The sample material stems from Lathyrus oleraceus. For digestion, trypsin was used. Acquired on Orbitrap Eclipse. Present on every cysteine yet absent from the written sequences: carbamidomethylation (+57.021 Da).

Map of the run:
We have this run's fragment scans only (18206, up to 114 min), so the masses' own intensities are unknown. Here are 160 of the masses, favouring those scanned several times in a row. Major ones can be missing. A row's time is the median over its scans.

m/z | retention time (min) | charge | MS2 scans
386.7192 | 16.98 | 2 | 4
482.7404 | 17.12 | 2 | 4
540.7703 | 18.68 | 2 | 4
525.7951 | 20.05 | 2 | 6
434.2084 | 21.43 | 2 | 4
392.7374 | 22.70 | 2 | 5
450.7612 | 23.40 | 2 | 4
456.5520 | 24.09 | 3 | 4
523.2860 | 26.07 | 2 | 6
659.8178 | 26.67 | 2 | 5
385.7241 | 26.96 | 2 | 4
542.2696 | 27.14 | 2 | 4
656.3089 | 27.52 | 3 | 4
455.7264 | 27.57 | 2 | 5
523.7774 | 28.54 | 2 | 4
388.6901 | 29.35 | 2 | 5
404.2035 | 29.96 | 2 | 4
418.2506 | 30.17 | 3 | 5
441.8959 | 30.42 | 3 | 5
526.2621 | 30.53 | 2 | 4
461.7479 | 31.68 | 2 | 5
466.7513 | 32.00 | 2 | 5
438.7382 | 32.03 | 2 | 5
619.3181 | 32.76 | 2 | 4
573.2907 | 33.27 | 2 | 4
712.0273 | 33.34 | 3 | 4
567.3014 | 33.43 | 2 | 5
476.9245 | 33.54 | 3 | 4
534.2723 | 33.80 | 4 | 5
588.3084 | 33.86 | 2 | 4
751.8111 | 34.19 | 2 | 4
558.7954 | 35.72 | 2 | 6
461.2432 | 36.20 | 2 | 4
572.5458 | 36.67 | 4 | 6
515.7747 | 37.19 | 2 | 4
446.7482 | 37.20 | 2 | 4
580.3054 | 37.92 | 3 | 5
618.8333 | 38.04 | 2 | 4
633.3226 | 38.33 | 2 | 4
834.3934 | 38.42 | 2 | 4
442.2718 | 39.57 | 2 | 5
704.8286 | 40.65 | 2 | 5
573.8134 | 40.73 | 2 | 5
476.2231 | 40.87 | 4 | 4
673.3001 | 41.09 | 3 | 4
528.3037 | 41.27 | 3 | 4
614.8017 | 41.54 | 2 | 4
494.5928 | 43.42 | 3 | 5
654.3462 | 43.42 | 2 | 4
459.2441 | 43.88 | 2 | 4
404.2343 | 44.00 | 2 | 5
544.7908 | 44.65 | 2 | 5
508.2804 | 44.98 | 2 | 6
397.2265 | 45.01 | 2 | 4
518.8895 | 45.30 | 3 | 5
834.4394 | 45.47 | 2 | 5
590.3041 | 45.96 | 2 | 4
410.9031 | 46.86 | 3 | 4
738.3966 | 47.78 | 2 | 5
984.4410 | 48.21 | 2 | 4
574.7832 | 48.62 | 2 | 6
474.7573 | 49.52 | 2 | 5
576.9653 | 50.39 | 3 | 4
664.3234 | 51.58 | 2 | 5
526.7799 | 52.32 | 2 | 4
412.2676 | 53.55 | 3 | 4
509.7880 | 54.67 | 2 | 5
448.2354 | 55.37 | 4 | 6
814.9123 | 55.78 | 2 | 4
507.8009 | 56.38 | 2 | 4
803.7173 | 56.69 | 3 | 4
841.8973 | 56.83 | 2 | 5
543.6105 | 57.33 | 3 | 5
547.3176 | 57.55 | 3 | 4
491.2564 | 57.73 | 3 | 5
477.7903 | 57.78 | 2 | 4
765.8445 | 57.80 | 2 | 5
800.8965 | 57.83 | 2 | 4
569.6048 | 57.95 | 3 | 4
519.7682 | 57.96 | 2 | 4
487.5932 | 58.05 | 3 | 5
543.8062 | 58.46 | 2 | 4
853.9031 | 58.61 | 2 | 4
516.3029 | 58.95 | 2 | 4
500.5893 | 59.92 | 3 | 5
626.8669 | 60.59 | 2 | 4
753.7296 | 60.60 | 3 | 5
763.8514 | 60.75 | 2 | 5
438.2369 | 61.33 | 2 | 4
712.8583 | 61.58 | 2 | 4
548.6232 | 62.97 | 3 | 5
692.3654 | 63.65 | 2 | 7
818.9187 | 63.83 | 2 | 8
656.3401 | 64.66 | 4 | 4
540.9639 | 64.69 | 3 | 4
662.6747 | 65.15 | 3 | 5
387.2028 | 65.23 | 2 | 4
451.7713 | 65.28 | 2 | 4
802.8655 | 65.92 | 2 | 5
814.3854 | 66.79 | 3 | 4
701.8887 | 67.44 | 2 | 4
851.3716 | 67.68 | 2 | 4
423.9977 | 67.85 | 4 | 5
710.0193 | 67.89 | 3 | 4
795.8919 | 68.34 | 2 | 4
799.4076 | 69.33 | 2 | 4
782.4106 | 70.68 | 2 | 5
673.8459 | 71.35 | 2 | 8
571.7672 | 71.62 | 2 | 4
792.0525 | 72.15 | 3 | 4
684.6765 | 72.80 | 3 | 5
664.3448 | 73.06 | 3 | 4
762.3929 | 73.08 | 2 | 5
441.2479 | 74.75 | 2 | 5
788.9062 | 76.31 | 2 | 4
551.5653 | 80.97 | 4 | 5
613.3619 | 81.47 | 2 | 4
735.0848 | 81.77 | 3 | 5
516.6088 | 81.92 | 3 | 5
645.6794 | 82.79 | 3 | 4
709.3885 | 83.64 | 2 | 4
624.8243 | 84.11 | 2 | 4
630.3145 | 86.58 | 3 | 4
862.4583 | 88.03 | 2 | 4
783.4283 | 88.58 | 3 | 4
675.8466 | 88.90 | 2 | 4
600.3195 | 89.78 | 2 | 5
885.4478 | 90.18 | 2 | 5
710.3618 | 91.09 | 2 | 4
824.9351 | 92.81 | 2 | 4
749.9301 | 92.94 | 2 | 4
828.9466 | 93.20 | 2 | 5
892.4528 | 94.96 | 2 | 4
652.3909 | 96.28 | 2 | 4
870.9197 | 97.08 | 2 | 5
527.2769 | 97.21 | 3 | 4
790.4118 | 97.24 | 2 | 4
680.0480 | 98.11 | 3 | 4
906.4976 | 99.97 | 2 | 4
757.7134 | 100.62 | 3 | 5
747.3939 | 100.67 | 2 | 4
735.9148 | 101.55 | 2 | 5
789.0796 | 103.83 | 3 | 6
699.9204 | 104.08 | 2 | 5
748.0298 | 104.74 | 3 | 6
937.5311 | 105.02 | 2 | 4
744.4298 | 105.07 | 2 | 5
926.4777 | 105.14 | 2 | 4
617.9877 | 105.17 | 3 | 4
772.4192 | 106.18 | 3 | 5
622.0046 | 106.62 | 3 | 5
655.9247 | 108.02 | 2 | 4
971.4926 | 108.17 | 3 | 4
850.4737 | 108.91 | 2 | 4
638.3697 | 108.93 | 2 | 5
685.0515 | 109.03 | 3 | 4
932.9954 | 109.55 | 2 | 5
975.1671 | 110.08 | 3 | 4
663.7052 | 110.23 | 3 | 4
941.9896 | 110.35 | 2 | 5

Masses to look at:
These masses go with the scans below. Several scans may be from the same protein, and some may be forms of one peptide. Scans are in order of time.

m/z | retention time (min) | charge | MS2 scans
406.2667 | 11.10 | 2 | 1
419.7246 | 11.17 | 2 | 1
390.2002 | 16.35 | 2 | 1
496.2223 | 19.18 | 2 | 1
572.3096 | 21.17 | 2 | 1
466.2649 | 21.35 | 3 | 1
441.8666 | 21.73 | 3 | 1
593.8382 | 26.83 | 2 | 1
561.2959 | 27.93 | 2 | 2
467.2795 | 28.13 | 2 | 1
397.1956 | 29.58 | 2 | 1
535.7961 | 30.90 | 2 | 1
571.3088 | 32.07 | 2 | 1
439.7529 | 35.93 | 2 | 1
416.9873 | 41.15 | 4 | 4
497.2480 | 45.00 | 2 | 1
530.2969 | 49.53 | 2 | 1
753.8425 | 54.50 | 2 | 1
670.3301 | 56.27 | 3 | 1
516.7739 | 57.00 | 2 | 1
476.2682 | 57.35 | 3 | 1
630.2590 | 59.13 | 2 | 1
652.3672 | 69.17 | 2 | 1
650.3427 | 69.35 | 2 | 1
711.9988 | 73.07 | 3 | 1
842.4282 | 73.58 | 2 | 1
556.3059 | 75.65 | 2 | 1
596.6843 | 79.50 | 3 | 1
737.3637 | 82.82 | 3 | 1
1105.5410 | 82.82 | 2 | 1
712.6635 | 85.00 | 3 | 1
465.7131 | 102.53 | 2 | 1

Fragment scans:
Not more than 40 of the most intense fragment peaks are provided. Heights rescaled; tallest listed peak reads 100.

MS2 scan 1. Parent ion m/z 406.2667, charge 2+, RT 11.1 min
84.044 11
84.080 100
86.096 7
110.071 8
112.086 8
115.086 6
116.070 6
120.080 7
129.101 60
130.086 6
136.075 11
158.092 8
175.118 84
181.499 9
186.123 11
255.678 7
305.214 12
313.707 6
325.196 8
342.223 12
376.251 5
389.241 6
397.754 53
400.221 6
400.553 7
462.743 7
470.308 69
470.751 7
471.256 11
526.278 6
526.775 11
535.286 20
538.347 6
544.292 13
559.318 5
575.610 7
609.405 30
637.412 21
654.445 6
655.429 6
Annotation:
m/z 84.080: K-17 immonium
m/z 112.086: R-17 immonium
m/z 158.092: y1-17
m/z 175.118: y1
m/z 186.123: b2
m/z 313.707: y5(2+)
m/z 325.196: b3-17
m/z 342.223: b3
m/z 397.754: precursor-17(2+)
m/z 470.308: y4
m/z 538.347: b5
m/z 637.412: b6
Candidate peptides:
* GKRPVVR (95%)
Protein: Large ribosomal subunit protein uL2c (rpl2, P31163)

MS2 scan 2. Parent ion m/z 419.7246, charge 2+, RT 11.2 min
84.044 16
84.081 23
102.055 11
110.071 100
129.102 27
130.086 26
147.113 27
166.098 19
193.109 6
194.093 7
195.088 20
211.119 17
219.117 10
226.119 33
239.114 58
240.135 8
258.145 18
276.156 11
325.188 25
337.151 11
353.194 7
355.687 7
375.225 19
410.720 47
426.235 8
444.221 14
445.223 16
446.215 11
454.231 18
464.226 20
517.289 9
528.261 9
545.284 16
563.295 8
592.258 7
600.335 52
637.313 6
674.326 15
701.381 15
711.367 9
Annotation:
m/z 84.044: E-18 immonium
m/z 84.081: K-17 immonium
m/z 102.055: E immonium
m/z 110.071: H immonium
m/z 129.102: y1-18
m/z 130.086: y1-17
m/z 147.113: y1
m/z 211.119: a2
m/z 226.119: PQ internal
m/z 239.114: b2
m/z 258.145: y2-18
m/z 276.156: y2
m/z 325.188: PQV internal
m/z 375.225: y3
m/z 410.720: precursor-18(2+)
m/z 426.235: TPQV internal
m/z 446.215: b4-18
m/z 454.231: PQVE internal
m/z 464.226: b4
m/z 545.284: b5-18
m/z 563.295: b5
m/z 600.335: y5
m/z 674.326: b6-18
m/z 701.381: y6
Candidate peptides:
* HTPQVEK (99%)
Protein: GYF domain-containing protein (KIW84_076767, A0A9D4VXE0)

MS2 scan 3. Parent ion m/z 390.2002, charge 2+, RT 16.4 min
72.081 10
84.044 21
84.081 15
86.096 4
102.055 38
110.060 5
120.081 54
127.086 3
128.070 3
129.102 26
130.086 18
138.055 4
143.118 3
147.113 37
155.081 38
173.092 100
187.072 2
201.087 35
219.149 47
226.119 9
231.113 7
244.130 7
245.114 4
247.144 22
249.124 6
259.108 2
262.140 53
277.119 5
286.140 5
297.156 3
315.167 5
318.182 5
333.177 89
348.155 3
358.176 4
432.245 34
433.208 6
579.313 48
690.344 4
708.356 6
Annotation:
m/z 72.081: V immonium
m/z 84.044: E-18 immonium
m/z 84.081: K-17 immonium
m/z 102.055: E immonium
m/z 120.081: F immonium
m/z 129.102: y1-18
m/z 130.086: y1-17
m/z 147.113: y1
m/z 173.092: a2
m/z 187.072: AD internal
m/z 201.087: b2
m/z 219.149: FV-28 internal
m/z 244.130: y2-18
m/z 245.114: y2-17
m/z 247.144: FV internal
m/z 249.124: EF-28 internal
m/z 259.108: EF-18 internal
m/z 262.140: y2
m/z 277.119: EF internal
m/z 286.140: VAD internal
m/z 315.167: y3-18
m/z 318.182: FVA internal
m/z 333.177: y3
m/z 348.155: b3
m/z 432.245: y4
m/z 433.208: FVAD internal
m/z 579.313: y5
m/z 690.344: y6-18
m/z 708.356: y6
Candidate peptides:
* AEFVADK (99%)
Protein: GYF domain-containing protein (KIW84_076767, A0A9D4VXE0)

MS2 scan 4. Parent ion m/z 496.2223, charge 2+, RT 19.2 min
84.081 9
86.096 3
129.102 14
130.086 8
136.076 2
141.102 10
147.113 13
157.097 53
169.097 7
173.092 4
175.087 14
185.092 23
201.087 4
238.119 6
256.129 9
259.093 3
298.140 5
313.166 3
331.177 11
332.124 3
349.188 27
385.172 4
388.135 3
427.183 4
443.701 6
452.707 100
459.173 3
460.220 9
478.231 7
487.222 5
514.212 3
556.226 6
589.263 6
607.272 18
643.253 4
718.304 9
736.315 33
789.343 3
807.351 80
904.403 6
Annotation: no ion series assigned
Candidate peptides: no reliable match

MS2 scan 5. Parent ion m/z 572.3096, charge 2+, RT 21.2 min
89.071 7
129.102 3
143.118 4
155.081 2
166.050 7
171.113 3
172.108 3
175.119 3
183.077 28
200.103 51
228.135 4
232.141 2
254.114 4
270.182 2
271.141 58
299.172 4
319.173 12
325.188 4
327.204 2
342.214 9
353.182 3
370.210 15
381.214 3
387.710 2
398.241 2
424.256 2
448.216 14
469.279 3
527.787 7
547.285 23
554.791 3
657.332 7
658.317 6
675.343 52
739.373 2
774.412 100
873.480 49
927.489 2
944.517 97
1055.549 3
Annotation:
m/z 143.118: AV-28 internal
m/z 171.113: AV internal
m/z 172.108: a2
m/z 175.119: y1
m/z 183.077: b2-17
m/z 200.103: b2
m/z 228.135: VQ internal
m/z 232.141: y2
m/z 254.114: b3-17
m/z 270.182: AVV internal
m/z 271.141: b3
m/z 299.172: QAV internal
m/z 319.173: y3
m/z 327.204: VVQ internal
m/z 342.214: a4
m/z 353.182: b4-17
m/z 370.210: b4
m/z 387.710: y7(2+)
m/z 398.241: QAVV internal
m/z 448.216: y4
m/z 469.279: b5
m/z 527.787: y10-18(2+)
m/z 547.285: y5
m/z 657.332: y6-18
m/z 658.317: y6-17
m/z 675.343: y6
m/z 774.412: y7
m/z 873.480: y8
m/z 927.489: y9-17
m/z 944.517: y9
m/z 1055.549: y10-17
Candidate peptides:
* AQAVVQVESGR (99%)
Protein: Nucleoid-associated protein (KIW84_040272, A0A9D4X9R7)

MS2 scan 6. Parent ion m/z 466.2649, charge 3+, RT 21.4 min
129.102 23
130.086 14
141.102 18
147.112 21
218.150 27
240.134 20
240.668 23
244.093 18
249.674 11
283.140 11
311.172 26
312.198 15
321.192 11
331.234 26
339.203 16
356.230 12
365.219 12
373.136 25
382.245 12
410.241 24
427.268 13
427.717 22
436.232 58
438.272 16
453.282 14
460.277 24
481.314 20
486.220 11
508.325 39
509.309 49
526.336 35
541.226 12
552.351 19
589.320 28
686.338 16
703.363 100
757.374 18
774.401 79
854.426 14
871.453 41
Annotation:
m/z 129.102: y1-18
m/z 130.086: y1-17
m/z 147.112: y1
m/z 218.150: y2
m/z 240.134: b2-17
m/z 244.093: NE internal
m/z 283.140: PAN internal
m/z 312.198: b6(2+)
m/z 331.234: y3
m/z 339.203: b3-17
m/z 356.230: b3
m/z 373.136: NEE internal
m/z 427.717: y8-17(2+)
m/z 436.232: y8(2+)
m/z 438.272: b4-17
m/z 460.277: y4
m/z 486.220: NEEL internal
m/z 508.325: b5-18
m/z 509.309: b5-17
m/z 526.336: b5
m/z 541.226: PANEE internal
m/z 589.320: y5
m/z 686.338: y6-17
m/z 703.363: y6
m/z 757.374: y7-17
m/z 774.401: y7
m/z 854.426: y8-17
m/z 871.453: y8
Candidate peptides:
* QKVVAPANEELAK (98%)
Protein: Chlorophyll a-b binding protein, chloroplastic (KIW84_013191, A0A9D5GXR9)

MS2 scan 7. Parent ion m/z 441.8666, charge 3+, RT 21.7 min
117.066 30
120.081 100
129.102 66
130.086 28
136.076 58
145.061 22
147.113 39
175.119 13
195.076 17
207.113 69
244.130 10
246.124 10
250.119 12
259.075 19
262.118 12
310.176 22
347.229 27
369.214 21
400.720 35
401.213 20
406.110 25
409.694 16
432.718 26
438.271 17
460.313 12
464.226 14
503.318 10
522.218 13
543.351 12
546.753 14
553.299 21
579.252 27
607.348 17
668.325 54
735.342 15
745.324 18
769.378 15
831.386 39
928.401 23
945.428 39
Annotation: no ion series assigned
Candidate peptides: not identified

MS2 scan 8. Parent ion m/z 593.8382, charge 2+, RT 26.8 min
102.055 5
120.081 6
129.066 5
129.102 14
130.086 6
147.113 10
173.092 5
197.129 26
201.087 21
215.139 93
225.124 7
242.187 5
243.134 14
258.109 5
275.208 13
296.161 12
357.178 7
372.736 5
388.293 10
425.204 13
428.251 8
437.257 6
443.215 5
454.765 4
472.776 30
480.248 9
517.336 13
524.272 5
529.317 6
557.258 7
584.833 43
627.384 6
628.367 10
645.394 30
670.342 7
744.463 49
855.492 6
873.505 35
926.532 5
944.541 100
Annotation:
m/z 102.055: a1
m/z 129.102: y1-18
m/z 130.086: y1-17
m/z 147.113: y1
m/z 173.092: AE-28 internal
m/z 201.087: AE internal
m/z 215.139: a2
m/z 225.124: b2-18
m/z 242.187: LK internal
m/z 243.134: b2
m/z 258.109: QE internal
m/z 275.208: y2
m/z 296.161: b3-18
m/z 357.178: EVQ internal
m/z 372.736: y6(2+)
m/z 388.293: y3
m/z 425.204: b4-18
m/z 428.251: y7-18(2+)
m/z 437.257: y7(2+)
m/z 443.215: b4
m/z 472.776: y8(2+)
m/z 517.336: y4
m/z 524.272: b5-18
m/z 529.317: y9(2+)
m/z 584.833: precursor-18(2+)
m/z 627.384: y5-18
m/z 628.367: y5-17
m/z 645.394: y5
m/z 670.342: b6
m/z 744.463: y6
m/z 855.492: y7-18
m/z 873.505: y7
m/z 926.532: y8-18
m/z 944.541: y8
Candidate peptides:
* EIAEVQELKK (99%)
Protein: ATP synthase subunit d, mitochondrial (KIW84_065019, A0A9D4WDD3)

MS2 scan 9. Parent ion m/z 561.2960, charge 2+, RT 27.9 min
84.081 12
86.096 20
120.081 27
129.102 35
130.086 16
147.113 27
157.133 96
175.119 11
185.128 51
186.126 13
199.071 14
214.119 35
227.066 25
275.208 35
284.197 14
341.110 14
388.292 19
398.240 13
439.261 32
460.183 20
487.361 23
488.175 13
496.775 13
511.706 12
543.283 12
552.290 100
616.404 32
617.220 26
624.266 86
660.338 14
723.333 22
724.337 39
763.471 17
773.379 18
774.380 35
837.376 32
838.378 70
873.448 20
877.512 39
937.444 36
Annotation:
m/z 84.081: K-17 immonium
m/z 86.096: L/I immonium
m/z 120.081: F immonium
m/z 129.102: y1-18
m/z 130.086: y1-17
m/z 147.113: y1
m/z 227.066: b2-18
m/z 275.208: y2
m/z 341.110: b4-18
m/z 388.292: y3
m/z 439.261: y8(2+)
m/z 487.361: y4
m/z 488.175: b5-18
m/z 496.775: y9(2+)
m/z 552.290: precursor-18(2+)
m/z 616.404: y5
m/z 617.220: b6-18
m/z 763.471: y6
m/z 877.512: y8
Candidate peptides:
* EDGGFEVIKK (99%)
Protein: Glutamine synthetase leaf isozyme, chloroplastic (GS2, P08281)
Likely interfering peptide: ALVNVGSDM(ox)AK/2 at m/z 560.79, with b2 185.128, b3 284.197, b4 398.240, y6 624.266, y7 723.333, y8 837.376

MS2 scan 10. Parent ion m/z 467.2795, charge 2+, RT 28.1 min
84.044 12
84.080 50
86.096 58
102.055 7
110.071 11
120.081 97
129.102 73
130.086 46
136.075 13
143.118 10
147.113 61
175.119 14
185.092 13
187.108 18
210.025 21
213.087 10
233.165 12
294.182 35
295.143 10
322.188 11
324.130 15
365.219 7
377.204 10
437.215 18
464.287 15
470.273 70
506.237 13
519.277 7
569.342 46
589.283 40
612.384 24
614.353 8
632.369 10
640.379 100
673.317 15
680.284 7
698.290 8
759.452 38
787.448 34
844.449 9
Annotation:
m/z 84.080: K-17 immonium
m/z 120.081: F immonium
m/z 129.102: y1-18
m/z 130.086: y1-17
m/z 147.113: y1
m/z 294.182: y2
m/z 365.219: y3
m/z 464.287: y4
m/z 470.273: b4
m/z 569.342: b5
m/z 612.384: a6
m/z 640.379: b6
m/z 759.452: a7
m/z 787.448: b7
Candidate peptides:
* RVVDVAFK (99%)
Protein: ATP synthase subunit d, mitochondrial (KIW84_065019, A0A9D4WDD3)

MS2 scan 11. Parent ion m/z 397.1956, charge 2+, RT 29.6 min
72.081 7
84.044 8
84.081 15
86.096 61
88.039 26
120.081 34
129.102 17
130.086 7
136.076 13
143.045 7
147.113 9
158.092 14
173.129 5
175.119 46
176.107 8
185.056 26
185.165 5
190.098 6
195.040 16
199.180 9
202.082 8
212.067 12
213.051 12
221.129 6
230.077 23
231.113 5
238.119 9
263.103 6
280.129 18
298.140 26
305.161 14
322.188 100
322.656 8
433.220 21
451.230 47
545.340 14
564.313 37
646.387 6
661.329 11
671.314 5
Annotation: no ion series assigned
Candidate peptides: no reliable match

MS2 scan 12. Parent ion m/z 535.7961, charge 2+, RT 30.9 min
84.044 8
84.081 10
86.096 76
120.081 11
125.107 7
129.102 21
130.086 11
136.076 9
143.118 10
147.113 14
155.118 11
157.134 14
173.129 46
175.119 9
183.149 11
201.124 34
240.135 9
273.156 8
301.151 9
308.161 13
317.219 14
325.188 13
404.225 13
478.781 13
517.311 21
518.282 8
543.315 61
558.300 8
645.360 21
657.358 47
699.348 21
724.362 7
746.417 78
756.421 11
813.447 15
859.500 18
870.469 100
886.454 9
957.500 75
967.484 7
Annotation:
m/z 84.044: E-18 immonium
m/z 84.081: K-17 immonium
m/z 86.096: L/I immonium
m/z 129.102: y1-18
m/z 130.086: y1-17
m/z 147.113: y1
m/z 173.129: a2
m/z 201.124: b2
m/z 240.135: b3-18
m/z 301.151: SGGV internal
m/z 317.219: y3
m/z 543.315: y5
m/z 657.358: y6
m/z 756.421: y7
m/z 813.447: y8
m/z 870.469: y9
m/z 957.500: y10
Candidate peptides:
* LSGGVNPEGIK (99%)
Protein: Uncharacterized protein (KIW84_075875, A0A9D5A1L8)

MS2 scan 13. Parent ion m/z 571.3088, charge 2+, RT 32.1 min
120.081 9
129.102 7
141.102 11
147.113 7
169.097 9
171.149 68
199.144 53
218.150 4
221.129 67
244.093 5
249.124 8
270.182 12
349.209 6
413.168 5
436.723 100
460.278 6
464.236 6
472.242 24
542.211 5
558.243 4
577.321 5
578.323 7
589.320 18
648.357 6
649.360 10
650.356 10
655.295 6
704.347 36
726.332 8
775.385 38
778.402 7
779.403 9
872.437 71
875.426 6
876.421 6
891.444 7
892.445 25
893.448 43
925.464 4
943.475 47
Relative to scan 6, this peptide measures about 255.17 Da lighter. Shared peaks include scan 6's y1, y2, y4 and y5.
Annotation:
m/z 129.102: y1-18
m/z 141.102: AP-28 internal
m/z 147.113: y1
m/z 169.097: AP internal
m/z 171.149: a2
m/z 199.144: b2
m/z 218.150: y2
m/z 270.182: b3
m/z 413.168: PAN(deam)E internal
m/z 436.723: y8(2+)
m/z 460.278: y4
m/z 472.242: y9(2+)
m/z 542.211: PAN(deam)EE internal
m/z 589.320: y5
m/z 655.295: PAN(deam)EEL internal
m/z 704.347: y6
m/z 775.385: y7
m/z 872.437: y8
m/z 925.464: y9-18
m/z 943.475: y9
Candidate peptides:
* VVAPAN(deam)EELAK (99%)
Protein: Chlorophyll a-b binding protein, chloroplastic (KIW84_013191, A0A9D5GXR9)

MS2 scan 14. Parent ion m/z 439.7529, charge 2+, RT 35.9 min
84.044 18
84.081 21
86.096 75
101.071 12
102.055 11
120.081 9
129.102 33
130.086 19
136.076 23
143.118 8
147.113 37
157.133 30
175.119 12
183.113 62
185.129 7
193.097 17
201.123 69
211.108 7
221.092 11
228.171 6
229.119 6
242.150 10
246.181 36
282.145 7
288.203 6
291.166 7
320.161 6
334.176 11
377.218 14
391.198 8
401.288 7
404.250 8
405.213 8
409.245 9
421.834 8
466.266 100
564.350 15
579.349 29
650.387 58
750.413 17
Annotation:
m/z 84.044: E-18 immonium
m/z 84.081: K-17 immonium
m/z 86.096: L/I immonium
m/z 102.055: a1
m/z 129.102: y1-18
m/z 130.086: y1-17
m/z 136.076: Y immonium
m/z 147.113: y1
m/z 157.133: AI-28 internal
m/z 185.129: AI internal
m/z 193.097: GY-28 internal
m/z 201.123: a2
m/z 211.108: b2-18
m/z 221.092: GY internal
m/z 228.171: y2-18
m/z 229.119: b2
m/z 242.150: AIG internal
m/z 246.181: y2
m/z 282.145: b3-18
m/z 320.161: GYV internal
m/z 334.176: IGY internal
m/z 405.213: AIGY internal
m/z 409.245: y3
m/z 466.266: y4
m/z 579.349: y5
m/z 650.387: y6
Candidate peptides:
* EVAIGYVK (99%)
Protein: RCK N-terminal domain-containing protein (KIW84_063574, A0A9D4W978)

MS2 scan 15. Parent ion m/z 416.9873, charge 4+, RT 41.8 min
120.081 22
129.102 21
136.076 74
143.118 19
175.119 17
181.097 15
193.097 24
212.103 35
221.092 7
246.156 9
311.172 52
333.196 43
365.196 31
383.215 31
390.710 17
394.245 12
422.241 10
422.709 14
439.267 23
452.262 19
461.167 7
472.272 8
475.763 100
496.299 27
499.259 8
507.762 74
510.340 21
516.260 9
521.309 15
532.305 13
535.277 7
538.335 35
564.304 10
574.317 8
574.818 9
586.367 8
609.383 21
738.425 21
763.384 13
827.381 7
Annotation:
m/z 175.119: y1
m/z 311.172: VPN internal
m/z 333.196: y6-64(2+)
m/z 365.196: y6(2+)
m/z 390.710: y7-64(2+)
m/z 422.241: b4-17
m/z 422.709: y7(2+)
m/z 439.267: b4
m/z 452.262: y4-64
m/z 475.763: y9-64(2+)
m/z 507.762: y9(2+)
m/z 510.340: a5
m/z 516.260: y4
m/z 521.309: b5-17
m/z 532.305: y10-64(2+)
m/z 538.335: b5
m/z 564.304: y10(2+)
m/z 827.381: y7-17
Candidate peptides:
* KVPNVIGLDGRPM(ox)PR (99%)
Protein: GYF domain-containing protein (KIW84_076767, A0A9D4VXE0)

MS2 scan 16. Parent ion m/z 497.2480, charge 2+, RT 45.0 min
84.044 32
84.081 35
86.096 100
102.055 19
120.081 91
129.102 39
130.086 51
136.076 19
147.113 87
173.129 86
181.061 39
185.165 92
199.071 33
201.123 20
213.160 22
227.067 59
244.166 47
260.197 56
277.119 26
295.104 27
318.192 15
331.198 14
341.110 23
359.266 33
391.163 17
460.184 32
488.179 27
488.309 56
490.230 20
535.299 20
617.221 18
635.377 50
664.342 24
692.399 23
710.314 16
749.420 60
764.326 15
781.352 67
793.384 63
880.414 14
Relative to scan 9, this peptide measures about 128.10 Da lighter. Shared peaks include that scan's y1. Shifted by that mass: scan 9's y3 to 260.197 (y2 here), y4 to 359.266 (y3 here), y5 to 488.309 (y4 here), y6 to 635.377 (y5 here), y8 to 749.420 (y7 here).
Annotation:
m/z 84.044: E-18 immonium
m/z 84.081: K-17 immonium
m/z 86.096: L/I immonium
m/z 102.055: a1
m/z 120.081: F immonium
m/z 129.102: y1-18
m/z 130.086: y1-17
m/z 147.113: y1
m/z 185.165: VI-28 internal
m/z 213.160: VI internal
m/z 227.067: b2-18
m/z 260.197: y2
m/z 277.119: FE internal
m/z 318.192: y5(2+)
m/z 341.110: b4-18
m/z 359.266: y3
m/z 391.163: GGFE internal
m/z 488.179: b5-18
m/z 488.309: y4
m/z 617.221: b6-18
m/z 635.377: y5
m/z 692.399: y6
m/z 749.420: y7
Candidate peptides:
* EDGGFEVIK (99%)
Protein: Glutamine synthetase leaf isozyme, chloroplastic (GS2, P08281)

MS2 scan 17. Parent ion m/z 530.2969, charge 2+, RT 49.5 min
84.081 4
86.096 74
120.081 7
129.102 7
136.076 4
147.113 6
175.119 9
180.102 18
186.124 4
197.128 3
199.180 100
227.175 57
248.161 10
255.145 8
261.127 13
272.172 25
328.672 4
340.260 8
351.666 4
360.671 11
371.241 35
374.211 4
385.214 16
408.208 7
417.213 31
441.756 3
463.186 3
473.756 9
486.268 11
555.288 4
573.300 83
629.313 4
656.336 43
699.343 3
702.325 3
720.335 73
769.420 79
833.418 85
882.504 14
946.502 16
Annotation:
m/z 86.096: L/I immonium
m/z 175.119: y1
m/z 197.128: VP internal
m/z 199.180: a2
m/z 227.175: b2
m/z 255.145: y2-17
m/z 261.127: LM(ox) internal
m/z 272.172: y2
m/z 328.672: y6-64(2+)
m/z 340.260: b3
m/z 351.666: y6-18(2+)
m/z 360.671: y6(2+)
m/z 371.241: y3
m/z 374.211: LLM(ox) internal
m/z 385.214: y7-64(2+)
m/z 408.208: y7-18(2+)
m/z 417.213: y7(2+)
m/z 441.756: y8-64(2+)
m/z 463.186: LM(ox)SD internal
m/z 473.756: y8(2+)
m/z 486.268: y4
m/z 555.288: y5-18
m/z 573.300: y5
m/z 656.336: y6-64
m/z 702.325: y6-18
m/z 720.335: y6
m/z 769.420: y7-64
m/z 833.418: y7
m/z 882.504: y8-64
m/z 946.502: y8
Candidate peptides:
* ILLM(ox)SDVPR (99%)
Protein: RCK N-terminal domain-containing protein (KIW84_063574, A0A9D4W978)

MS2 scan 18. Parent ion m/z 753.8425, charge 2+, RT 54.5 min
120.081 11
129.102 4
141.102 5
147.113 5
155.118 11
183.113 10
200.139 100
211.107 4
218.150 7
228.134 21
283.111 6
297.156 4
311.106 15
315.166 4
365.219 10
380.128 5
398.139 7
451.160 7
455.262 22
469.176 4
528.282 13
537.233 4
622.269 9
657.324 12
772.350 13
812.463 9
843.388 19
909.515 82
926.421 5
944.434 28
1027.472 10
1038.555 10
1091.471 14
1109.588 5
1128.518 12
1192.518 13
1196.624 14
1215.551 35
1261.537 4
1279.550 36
Annotation:
m/z 120.081: F immonium
m/z 129.102: y1-18
m/z 147.113: y1
m/z 200.139: a2
m/z 211.107: b2-17
m/z 218.150: y2
m/z 228.134: b2
m/z 297.156: b3-18
m/z 315.166: b3
m/z 365.219: y3
m/z 528.282: y4
m/z 537.233: y9-18(2+)
m/z 657.324: y5
m/z 772.350: y6
m/z 843.388: y7
m/z 926.421: y8-18
m/z 944.434: y8
m/z 1027.472: y9-64
m/z 1091.471: y9
m/z 1128.518: y10-64
m/z 1192.518: y10
m/z 1215.551: y11-64
m/z 1261.537: y11-18
m/z 1279.550: y11
Candidate peptides:
* NISTM(ox)TADEYFAK (99%)
Protein: ATP synthase subunit d, mitochondrial (KIW84_065019, A0A9D4WDD3)

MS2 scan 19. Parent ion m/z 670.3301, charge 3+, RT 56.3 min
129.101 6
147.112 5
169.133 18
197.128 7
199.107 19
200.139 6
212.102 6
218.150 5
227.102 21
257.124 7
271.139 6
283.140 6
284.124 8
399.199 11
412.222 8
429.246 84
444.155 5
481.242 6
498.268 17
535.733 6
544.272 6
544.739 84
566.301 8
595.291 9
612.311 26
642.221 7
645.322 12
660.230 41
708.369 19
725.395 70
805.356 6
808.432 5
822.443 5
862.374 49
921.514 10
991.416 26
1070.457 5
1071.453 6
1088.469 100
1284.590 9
Annotation:
m/z 129.101: y1-18
m/z 147.112: y1
m/z 169.133: PV-28 internal
m/z 197.128: PV internal
m/z 199.107: PE-28 internal
m/z 200.139: y2-18
m/z 212.102: PN internal
m/z 218.150: y2
m/z 227.102: PE internal
m/z 257.124: QQ internal
m/z 271.139: b3
m/z 283.140: PNA internal
m/z 284.124: PEG internal
m/z 399.199: b4
m/z 412.222: y4-17
m/z 429.246: y4
m/z 444.155: PEGC internal
m/z 481.242: b5-17
m/z 498.268: b5
m/z 535.733: y10-18(2+)
m/z 544.272: y5
m/z 544.739: y10(2+)
m/z 612.311: b6
m/z 645.322: y6
m/z 660.230: PEGCTD internal
m/z 708.369: b7-17
m/z 725.395: b7
m/z 805.356: y7
m/z 822.443: b8
m/z 862.374: y8
m/z 921.514: b9
m/z 991.416: y9
m/z 1070.457: y10-18
m/z 1071.453: y10-18+i
m/z 1088.469: y10
m/z 1284.590: y12
Candidate peptides:
* AAQQVNIPVPEGCTDPNAK (99%)
Protein: Ribulose bisphosphate carboxylase/oxygenase activase, chloroplastic (KIW84_021309, A0A9D4Y8Q1)

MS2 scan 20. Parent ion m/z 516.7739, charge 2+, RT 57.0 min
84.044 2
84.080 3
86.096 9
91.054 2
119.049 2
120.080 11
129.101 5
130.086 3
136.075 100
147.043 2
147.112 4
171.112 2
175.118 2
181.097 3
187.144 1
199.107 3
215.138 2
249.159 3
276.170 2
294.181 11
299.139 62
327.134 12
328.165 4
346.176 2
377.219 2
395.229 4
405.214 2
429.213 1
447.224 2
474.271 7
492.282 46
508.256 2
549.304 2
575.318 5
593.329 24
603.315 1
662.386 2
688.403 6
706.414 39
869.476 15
Annotation:
m/z 84.080: K-17 immonium
m/z 86.096: L/I immonium
m/z 120.080: F immonium
m/z 129.101: y1-18
m/z 130.086: y1-17
m/z 136.075: Y immonium
m/z 147.112: y1
m/z 171.112: TP-28 internal
m/z 181.097: TP-18 internal
m/z 187.144: IT-28 internal
m/z 199.107: TP internal
m/z 215.138: IT internal
m/z 276.170: y2-18
m/z 294.181: y2
m/z 299.139: a2
m/z 327.134: b2
m/z 328.165: PTF-18 internal
m/z 346.176: PTF internal
m/z 377.219: y3-18
m/z 395.229: y3
m/z 447.224: TPTF internal
m/z 474.271: y4-18
m/z 492.282: y4
m/z 508.256: precursor-17(2+)
m/z 575.318: y5-18
m/z 593.329: y5
m/z 688.403: y6-18
m/z 706.414: y6
m/z 869.476: y7
Candidate peptides:
* YYITPTFK (99%)
Protein: Uncharacterized protein (KIW84_046320, A0A9D4XL04)

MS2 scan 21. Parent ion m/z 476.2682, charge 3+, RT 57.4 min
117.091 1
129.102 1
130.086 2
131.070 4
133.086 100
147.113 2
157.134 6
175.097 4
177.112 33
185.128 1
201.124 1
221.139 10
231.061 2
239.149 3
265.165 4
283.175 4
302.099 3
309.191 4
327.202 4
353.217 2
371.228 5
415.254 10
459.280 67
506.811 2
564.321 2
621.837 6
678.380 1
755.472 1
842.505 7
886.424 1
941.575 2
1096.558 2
Annotation:
m/z 129.102: y1-18
m/z 130.086: y1-17
m/z 147.113: y1
m/z 157.134: a2
m/z 185.128: b2
m/z 506.811: y9(2+)
m/z 564.321: y10(2+)
m/z 621.837: y11(2+)
m/z 678.380: y12(2+)
m/z 755.472: y6
m/z 842.505: y7
m/z 941.575: y8
Candidate peptides:
* ALDDAVSLREPLK (90%)
Protein: Geranylgeranyl diphosphate synthase (KIW84_042780, A0A9D4XGF5)

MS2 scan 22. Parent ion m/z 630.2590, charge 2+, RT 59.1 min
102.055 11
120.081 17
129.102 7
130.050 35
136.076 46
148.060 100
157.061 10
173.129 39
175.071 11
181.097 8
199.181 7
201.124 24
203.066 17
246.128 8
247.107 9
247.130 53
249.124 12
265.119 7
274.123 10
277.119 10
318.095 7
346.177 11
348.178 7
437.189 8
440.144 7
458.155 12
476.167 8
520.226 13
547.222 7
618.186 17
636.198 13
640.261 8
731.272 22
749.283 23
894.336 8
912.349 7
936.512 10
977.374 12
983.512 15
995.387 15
Annotation:
m/z 102.055: E immonium
m/z 130.050: y1-18
m/z 136.076: Y immonium
m/z 148.060: y1
m/z 173.129: TV-28 internal
m/z 175.071: a2
m/z 201.124: TV internal
m/z 203.066: b2
m/z 246.128: CL-28 internal
m/z 247.107: YT-18 internal
m/z 247.130: y2
m/z 265.119: YT internal
m/z 274.123: CL internal
m/z 318.095: b3
m/z 348.178: y3
m/z 437.189: CLY internal
m/z 458.155: b5-18
m/z 476.167: b5
m/z 618.186: b6-18
m/z 636.198: b6
m/z 731.272: b7-18
m/z 749.283: b7
m/z 894.336: b8-18
m/z 912.349: b8
m/z 995.387: b9-18
Candidate peptides:
* SDDGTCLYTVE (99%)
Protein: Ribulose bisphosphate carboxylase/oxygenase activase, chloroplastic (KIW84_021309, A0A9D4Y8Q1)

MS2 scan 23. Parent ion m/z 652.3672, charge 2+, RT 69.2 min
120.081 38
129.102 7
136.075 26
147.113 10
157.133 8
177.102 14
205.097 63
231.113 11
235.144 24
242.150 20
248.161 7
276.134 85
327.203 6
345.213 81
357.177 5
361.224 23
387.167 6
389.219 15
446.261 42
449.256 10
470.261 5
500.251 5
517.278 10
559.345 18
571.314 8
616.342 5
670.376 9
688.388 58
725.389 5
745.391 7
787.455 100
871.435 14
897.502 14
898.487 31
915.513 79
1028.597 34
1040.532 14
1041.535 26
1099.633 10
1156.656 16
Annotation:
m/z 120.081: F immonium
m/z 129.102: y1-18
m/z 147.113: y1
m/z 177.102: a2
m/z 205.097: b2
m/z 242.150: LQ internal
m/z 248.161: y2
m/z 276.134: b3
m/z 327.203: y3-18
m/z 345.213: y3
m/z 357.177: QVE internal
m/z 361.224: a4
m/z 389.219: b4
m/z 446.261: y4
m/z 449.256: y8-18(2+)
m/z 470.261: LQVE internal
m/z 500.251: b5-17
m/z 517.278: b5
m/z 559.345: y5
m/z 616.342: b6
m/z 670.376: y6-18
m/z 688.388: y6
m/z 745.391: b7
m/z 787.455: y7
m/z 897.502: y8-18
m/z 898.487: y8-17
m/z 915.513: y8
m/z 1028.597: y9
m/z 1099.633: y10
m/z 1156.656: y11
Candidate peptides:
* FGALQVEITPTK (99%)
Protein: LOW protein: ammonium transporter 1-like protein (KIW84_063833, A0A9D4WAY2)

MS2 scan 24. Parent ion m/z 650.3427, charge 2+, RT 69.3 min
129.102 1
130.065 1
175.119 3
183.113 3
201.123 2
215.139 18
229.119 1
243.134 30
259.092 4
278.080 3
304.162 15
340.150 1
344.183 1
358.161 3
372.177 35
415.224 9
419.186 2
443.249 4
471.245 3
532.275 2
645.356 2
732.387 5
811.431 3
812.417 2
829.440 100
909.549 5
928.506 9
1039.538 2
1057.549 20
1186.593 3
Annotation:
m/z 175.119: y1
m/z 183.113: SL-18 internal
m/z 201.123: SL internal
m/z 215.139: a2
m/z 229.119: EV internal
m/z 243.134: b2
m/z 259.092: EE internal
m/z 304.162: y2
m/z 340.150: EEV-18 internal
m/z 344.183: a3
m/z 358.161: EEV internal
m/z 372.177: b3
m/z 415.224: y7(2+)
m/z 419.186: y3
m/z 443.249: a4
m/z 471.245: b4
m/z 532.275: y4
m/z 645.356: y5
m/z 732.387: y6
m/z 811.431: y7-18
m/z 812.417: y7-17
m/z 829.440: y7
m/z 928.506: y8
m/z 1039.538: y9-18
m/z 1057.549: y9
m/z 1186.593: y10
Candidate peptides:
* IEEVPSLLDER (99%)
Protein: Uncharacterized protein (KIW84_046320, A0A9D4XL04)

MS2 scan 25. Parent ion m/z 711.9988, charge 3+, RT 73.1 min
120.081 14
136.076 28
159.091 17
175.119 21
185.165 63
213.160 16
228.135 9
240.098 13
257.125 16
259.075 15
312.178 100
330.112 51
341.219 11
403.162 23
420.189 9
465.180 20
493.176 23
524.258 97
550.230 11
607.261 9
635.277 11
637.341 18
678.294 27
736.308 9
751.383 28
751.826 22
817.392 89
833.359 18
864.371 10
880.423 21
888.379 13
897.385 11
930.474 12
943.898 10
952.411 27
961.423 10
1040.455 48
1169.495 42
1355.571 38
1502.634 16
Annotation:
m/z 120.081: F immonium
m/z 136.076: Y immonium
m/z 159.091: W immonium
m/z 175.119: y1
m/z 185.165: a2
m/z 213.160: b2
m/z 228.135: VQ internal
m/z 257.125: QQ internal
m/z 312.178: y2
m/z 341.219: b3
m/z 420.189: QQY internal
m/z 524.258: y4
m/z 637.341: y5
m/z 678.294: y10(2+)
m/z 751.383: y6
m/z 751.826: y11(2+)
m/z 833.359: y12(2+)
m/z 880.423: y7
m/z 888.379: y13-18(2+)
m/z 897.385: y13(2+)
m/z 952.411: y14-18(2+)
m/z 961.423: y14(2+)
m/z 1040.455: y8
m/z 1169.495: y9
m/z 1355.571: y10
m/z 1502.634: y11
Candidate peptides:
* IVQQYFWECENLPDHR (99%)
Protein: GYF domain-containing protein (KIW84_076767, A0A9D4VXE0)

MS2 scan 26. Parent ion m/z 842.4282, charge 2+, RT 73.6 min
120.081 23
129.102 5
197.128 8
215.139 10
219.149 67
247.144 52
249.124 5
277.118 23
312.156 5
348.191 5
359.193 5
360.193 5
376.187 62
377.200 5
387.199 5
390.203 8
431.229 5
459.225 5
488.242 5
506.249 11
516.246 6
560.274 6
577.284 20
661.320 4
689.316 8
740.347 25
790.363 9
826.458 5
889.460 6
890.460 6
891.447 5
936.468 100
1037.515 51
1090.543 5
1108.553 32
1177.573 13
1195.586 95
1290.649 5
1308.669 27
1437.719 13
Annotation:
m/z 120.081: F immonium
m/z 129.102: y1-18
m/z 197.128: PV internal
m/z 219.149: a2
m/z 247.144: b2
m/z 249.124: FE-28 internal
m/z 277.118: FE internal
m/z 348.191: a3
m/z 359.193: y3-18
m/z 360.193: PVY internal
m/z 376.187: b3
m/z 377.200: y3
m/z 390.203: FEI internal
m/z 431.229: PVYA internal
m/z 506.249: y4
m/z 560.274: PVYAE internal
m/z 577.284: y5
m/z 689.316: PVYAEE internal
m/z 740.347: y6
m/z 936.468: y8
m/z 1037.515: y9
m/z 1090.543: y10-18
m/z 1108.553: y10
m/z 1177.573: y11-18
m/z 1195.586: y11
m/z 1290.649: y12-18
m/z 1308.669: y12
m/z 1437.719: y13
Candidate peptides:
* VFEISATPVYAEETK (99%)
Protein: Uncharacterized protein (KIW84_046320, A0A9D4XL04)

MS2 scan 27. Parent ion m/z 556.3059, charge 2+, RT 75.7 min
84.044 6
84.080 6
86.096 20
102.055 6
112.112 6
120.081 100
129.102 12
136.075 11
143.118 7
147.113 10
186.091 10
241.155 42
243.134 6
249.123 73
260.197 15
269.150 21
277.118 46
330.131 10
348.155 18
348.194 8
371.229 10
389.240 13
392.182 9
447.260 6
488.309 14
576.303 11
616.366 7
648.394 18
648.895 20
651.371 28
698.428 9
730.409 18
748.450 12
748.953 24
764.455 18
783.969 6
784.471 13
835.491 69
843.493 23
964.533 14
Annotation:
m/z 84.044: E-18 immonium
m/z 84.080: K-17 immonium
m/z 86.096: L/I immonium
m/z 102.055: E immonium
m/z 120.081: F immonium
m/z 129.102: y1-18
m/z 136.075: Y immonium
m/z 147.113: y1
m/z 243.134: EL internal
m/z 249.123: a2
m/z 260.197: y2
m/z 277.118: b2
m/z 348.155: b3
m/z 348.194: ALY internal
m/z 371.229: y3-18
m/z 389.240: y3
m/z 392.182: YVE internal
m/z 447.260: ALYV internal
m/z 488.309: y4
m/z 651.371: y5
m/z 764.455: y6
m/z 835.491: y7
m/z 964.533: y8
Candidate peptides:
* FEALYVELK (99%)
Protein: ATP synthase subunit d, mitochondrial (KIW84_065019, A0A9D4WDD3)

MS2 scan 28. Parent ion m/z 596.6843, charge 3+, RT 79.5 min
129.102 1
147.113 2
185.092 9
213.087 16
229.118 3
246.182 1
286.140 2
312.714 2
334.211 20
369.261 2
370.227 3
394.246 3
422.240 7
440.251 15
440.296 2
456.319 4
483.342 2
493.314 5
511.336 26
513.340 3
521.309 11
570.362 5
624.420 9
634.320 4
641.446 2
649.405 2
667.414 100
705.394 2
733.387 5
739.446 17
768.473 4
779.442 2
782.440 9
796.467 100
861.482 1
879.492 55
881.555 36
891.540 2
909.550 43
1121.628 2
Annotation:
m/z 129.102: y1-18
m/z 147.113: y1
m/z 185.092: PD-28 internal
m/z 213.087: PD internal
m/z 229.118: ID internal
m/z 246.182: y2
m/z 286.140: IDG internal
m/z 312.714: b6(2+)
m/z 334.211: y7(2+)
m/z 369.261: b3
m/z 370.227: b7(2+)
m/z 422.240: PGGPL internal
m/z 440.251: y9(2+)
m/z 440.296: b4
m/z 456.319: y4
m/z 483.342: a5
m/z 511.336: b5
m/z 513.340: y5
m/z 521.309: PGGPLV internal
m/z 570.362: y6
m/z 624.420: b6
m/z 667.414: y7
m/z 739.446: b7
m/z 768.473: a8
m/z 779.442: b8-17
m/z 782.440: y8
m/z 796.467: b8
m/z 861.482: y9-18
m/z 879.492: y9
m/z 881.555: a9
m/z 891.540: b9-18
m/z 909.550: b9
m/z 1121.628: b11
Candidate peptides:
* RLVAAIDGLPDPGGPLVK (99%)
Protein: TPM domain-containing protein (KIW84_064017, A0A9D4WBK9)

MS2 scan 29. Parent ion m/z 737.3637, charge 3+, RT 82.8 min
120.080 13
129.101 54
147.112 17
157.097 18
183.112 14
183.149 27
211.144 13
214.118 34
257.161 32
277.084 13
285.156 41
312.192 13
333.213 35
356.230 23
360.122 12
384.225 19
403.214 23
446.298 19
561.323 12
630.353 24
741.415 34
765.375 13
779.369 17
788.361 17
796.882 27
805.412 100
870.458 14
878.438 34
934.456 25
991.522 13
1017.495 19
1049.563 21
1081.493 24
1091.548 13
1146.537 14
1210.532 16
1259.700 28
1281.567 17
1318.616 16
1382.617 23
Annotation:
m/z 120.080: F immonium
m/z 129.101: a2
m/z 147.112: y1
m/z 157.097: b2
m/z 183.149: PI-28 internal
m/z 211.144: PI internal
m/z 214.118: b3
m/z 257.161: a4
m/z 277.084: EM(ox) internal
m/z 285.156: b4
m/z 312.192: PIT internal
m/z 333.213: y3
m/z 356.230: a5
m/z 360.122: PM(ox)D internal
m/z 384.225: b5
m/z 403.214: y7(2+)
m/z 446.298: y4
m/z 561.323: y5
m/z 741.415: y7-64
m/z 788.361: y14-17(2+)
m/z 796.882: y14(2+)
m/z 805.412: y7
m/z 870.458: y8-64
m/z 934.456: y8
m/z 1017.495: y9-64
m/z 1081.493: y9
m/z 1146.537: y10-64
m/z 1210.532: y10
m/z 1281.567: y11
m/z 1318.616: y12-64
m/z 1382.617: y12
Candidate peptides:
* GVGAVFSPITAEM(ox)EPM(ox)DISVK (99%)
Protein: Uncharacterized protein (KIW84_046320, A0A9D4XL04)

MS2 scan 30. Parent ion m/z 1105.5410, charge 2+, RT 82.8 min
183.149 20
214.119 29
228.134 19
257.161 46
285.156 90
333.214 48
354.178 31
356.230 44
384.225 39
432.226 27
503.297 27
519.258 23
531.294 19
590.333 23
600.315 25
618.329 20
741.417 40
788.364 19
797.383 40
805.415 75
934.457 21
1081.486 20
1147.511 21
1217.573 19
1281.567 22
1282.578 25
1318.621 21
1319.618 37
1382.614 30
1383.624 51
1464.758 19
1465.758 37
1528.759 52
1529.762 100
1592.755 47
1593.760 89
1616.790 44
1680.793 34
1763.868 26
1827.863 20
Same neutral mass as scan 29, in a different charge state and at about the same time. Shared peaks include that scan's b4, b5, y3, y7, y8, y9, y11 and y12.
Annotation:
m/z 214.119: b3
m/z 228.134: VGA internal
m/z 257.161: a4
m/z 285.156: b4
m/z 333.214: y3
m/z 356.230: a5
m/z 384.225: b5
m/z 503.297: a6
m/z 531.294: b6
m/z 590.333: a7
m/z 600.315: b7-18
m/z 618.329: b7
m/z 741.417: y7-64
m/z 788.364: y14-17(2+)
m/z 805.415: y7
m/z 934.457: y8
m/z 1081.486: y9
m/z 1217.573: y11-64
m/z 1281.567: y11
m/z 1282.578: y11+i
m/z 1318.621: y12-64
m/z 1382.614: y12
m/z 1528.759: y14-64
m/z 1592.755: y14
m/z 1593.760: y14+i
Candidate peptides:
* GVGAVFSPITAEM(ox)EPM(ox)DISVK (99%)
Protein: Uncharacterized protein (KIW84_046320, A0A9D4XL04)

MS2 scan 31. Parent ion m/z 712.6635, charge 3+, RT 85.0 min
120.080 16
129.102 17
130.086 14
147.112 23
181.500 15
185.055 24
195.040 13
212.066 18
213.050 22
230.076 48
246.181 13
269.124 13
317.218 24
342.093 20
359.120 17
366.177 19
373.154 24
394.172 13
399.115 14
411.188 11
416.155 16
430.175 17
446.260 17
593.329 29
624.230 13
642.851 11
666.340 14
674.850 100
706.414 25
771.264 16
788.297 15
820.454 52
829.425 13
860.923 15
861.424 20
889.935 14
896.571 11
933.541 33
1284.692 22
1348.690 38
Annotation:
m/z 120.080: F immonium
m/z 129.102: y1-18
m/z 130.086: y1-17
m/z 147.112: y1
m/z 212.066: b2-18
m/z 213.050: b2-17
m/z 230.076: b2
m/z 246.181: y2
m/z 269.124: PGN internal
m/z 317.218: y3
m/z 342.093: b3-17
m/z 359.120: b3
m/z 373.154: PAGM(ox) internal
m/z 399.115: b4-17
m/z 446.260: y4
m/z 593.329: y5
m/z 624.230: b7-17
m/z 642.851: y12-64(2+)
m/z 666.340: y12-17(2+)
m/z 674.850: y12(2+)
m/z 706.414: y6
m/z 771.264: b8-17
m/z 820.454: y7
m/z 860.923: y16(2+)
m/z 861.424: y16(2+)+i
m/z 933.541: y8
m/z 1284.692: y12-64
m/z 1348.690: y12
Candidate peptides:
* DNEGPAGM(ox)PGNM(ox)LNLFEAVK (99%)
Protein: Nucleoid-associated protein (KIW84_040272, A0A9D4X9R7)

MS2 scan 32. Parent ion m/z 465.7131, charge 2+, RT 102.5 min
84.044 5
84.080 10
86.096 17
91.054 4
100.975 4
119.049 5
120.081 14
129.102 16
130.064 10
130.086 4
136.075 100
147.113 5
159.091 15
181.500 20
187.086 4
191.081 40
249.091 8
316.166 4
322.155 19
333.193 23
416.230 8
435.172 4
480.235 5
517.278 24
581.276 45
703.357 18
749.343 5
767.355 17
Annotation: no ion series assigned
Candidate peptides: unidentified

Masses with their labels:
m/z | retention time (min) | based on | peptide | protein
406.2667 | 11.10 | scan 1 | GKRPVVR | rpl2
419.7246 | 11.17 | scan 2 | HTPQVEK | GYF domain-containing protein (A0A9D4VXE0)
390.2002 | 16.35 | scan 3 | AEFVADK | GYF domain-containing protein (A0A9D4VXE0)
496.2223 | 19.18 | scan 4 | no label | -
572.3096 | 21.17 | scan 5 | AQAVVQVESGR | Nucleoid-associated protein (A0A9D4X9R7)
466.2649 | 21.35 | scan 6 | QKVVAPANEELAK | Chlorophyll a-b binding protein, chloroplastic (A0A9D5GXR9)
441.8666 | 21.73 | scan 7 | no label | -
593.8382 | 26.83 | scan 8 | EIAEVQELKK | ATP synthase subunit d, mitochondrial (A0A9D4WDD3)
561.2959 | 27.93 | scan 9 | EDGGFEVIKK | GS2
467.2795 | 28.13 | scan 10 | RVVDVAFK | ATP synthase subunit d, mitochondrial (A0A9D4WDD3)
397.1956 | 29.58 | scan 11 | no label | -
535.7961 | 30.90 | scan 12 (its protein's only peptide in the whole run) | LSGGVNPEGIK | Uncharacterized protein (A0A9D5A1L8) (rests on one peptide)
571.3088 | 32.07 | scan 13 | VVAPAN(deam)EELAK | Chlorophyll a-b binding protein, chloroplastic (A0A9D5GXR9)
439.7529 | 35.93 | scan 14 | EVAIGYVK | RCK N-terminal domain-containing protein (A0A9D4W978)
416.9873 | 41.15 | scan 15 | KVPNVIGLDGRPM(ox)PR | GYF domain-containing protein (A0A9D4VXE0)
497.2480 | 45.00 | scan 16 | EDGGFEVIK | GS2
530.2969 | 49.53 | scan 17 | ILLM(ox)SDVPR | RCK N-terminal domain-containing protein (A0A9D4W978)
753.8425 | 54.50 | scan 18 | NISTM(ox)TADEYFAK | ATP synthase subunit d, mitochondrial (A0A9D4WDD3)
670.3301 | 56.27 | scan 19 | AAQQVNIPVPEGCTDPNAK | Ribulose bisphosphate carboxylase/oxygenase activase, chloroplastic (A0A9D4Y8Q1)
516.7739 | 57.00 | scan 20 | YYITPTFK | Uncharacterized protein (A0A9D4XL04)
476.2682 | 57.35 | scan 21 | ALDDAVSLREPLK | Geranylgeranyl diphosphate synthase (A0A9D4XGF5)
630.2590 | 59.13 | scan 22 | SDDGTCLYTVE | Ribulose bisphosphate carboxylase/oxygenase activase, chloroplastic (A0A9D4Y8Q1)
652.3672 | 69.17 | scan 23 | FGALQVEITPTK | LOW protein: ammonium transporter 1-like protein (A0A9D4WAY2)
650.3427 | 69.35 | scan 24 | IEEVPSLLDER | Uncharacterized protein (A0A9D4XL04)
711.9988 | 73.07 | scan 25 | IVQQYFWECENLPDHR | GYF domain-containing protein (A0A9D4VXE0)
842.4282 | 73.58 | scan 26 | VFEISATPVYAEETK | Uncharacterized protein (A0A9D4XL04)
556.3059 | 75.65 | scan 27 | FEALYVELK | ATP synthase subunit d, mitochondrial (A0A9D4WDD3)
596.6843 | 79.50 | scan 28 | RLVAAIDGLPDPGGPLVK | TPM domain-containing protein (A0A9D4WBK9)
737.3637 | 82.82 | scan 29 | GVGAVFSPITAEM(ox)EPM(ox)DISVK | Uncharacterized protein (A0A9D4XL04)
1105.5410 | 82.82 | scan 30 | GVGAVFSPITAEM(ox)EPM(ox)DISVK | Uncharacterized protein (A0A9D4XL04)
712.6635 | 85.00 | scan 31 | DNEGPAGM(ox)PGNM(ox)LNLFEAVK | Nucleoid-associated protein (A0A9D4X9R7)
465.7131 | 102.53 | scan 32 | no label | -

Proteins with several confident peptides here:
- Scans 2, 3, 15 and 25: 4 peptides of GYF domain-containing protein (KIW84_076767, A0A9D4VXE0). These scans cover residues 105-127, 168-174 and 197-211 of its 544 residues.
- Scans 5 and 31: 2 peptides of Nucleoid-associated protein (KIW84_040272, A0A9D4X9R7). These scans cover residues 68-87 and 89-99 of its 186 residues.
- Scans 6 and 13: 2 peptides of Chlorophyll a-b binding protein, chloroplastic (KIW84_013191, A0A9D5GXR9). These scans cover residues 57-69 of its 288 residues.
- Scans 8, 10, 18 and 27: 4 peptides of ATP synthase subunit d, mitochondrial (KIW84_065019, A0A9D4WDD3). These scans cover residues 7-14, 103-111 and 127-149 of its 168 residues.
- Scans 9 and 16: 2 peptides of Glutamine synthetase leaf isozyme, chloroplastic (GS2, P08281). These scans cover residues 317-326 of its 430 residues.
- Scans 14 and 17: 2 peptides of RCK N-terminal domain-containing protein (KIW84_063574, A0A9D4W978). These scans cover residues 328-336 and 806-813 of its 850 residues.
- Scans 19 and 22: 2 peptides of Ribulose bisphosphate carboxylase/oxygenase activase, chloroplastic (KIW84_021309, A0A9D4Y8Q1). These scans cover residues 441-459 and 467-477 of its 477 residues.
- Scans 20, 24, 26, 29 and 30: 4 peptides of Uncharacterized protein (KIW84_046320, A0A9D4XL04). These scans cover residues 152-172, 185-195, 287-294 and 371-385 of its 492 residues.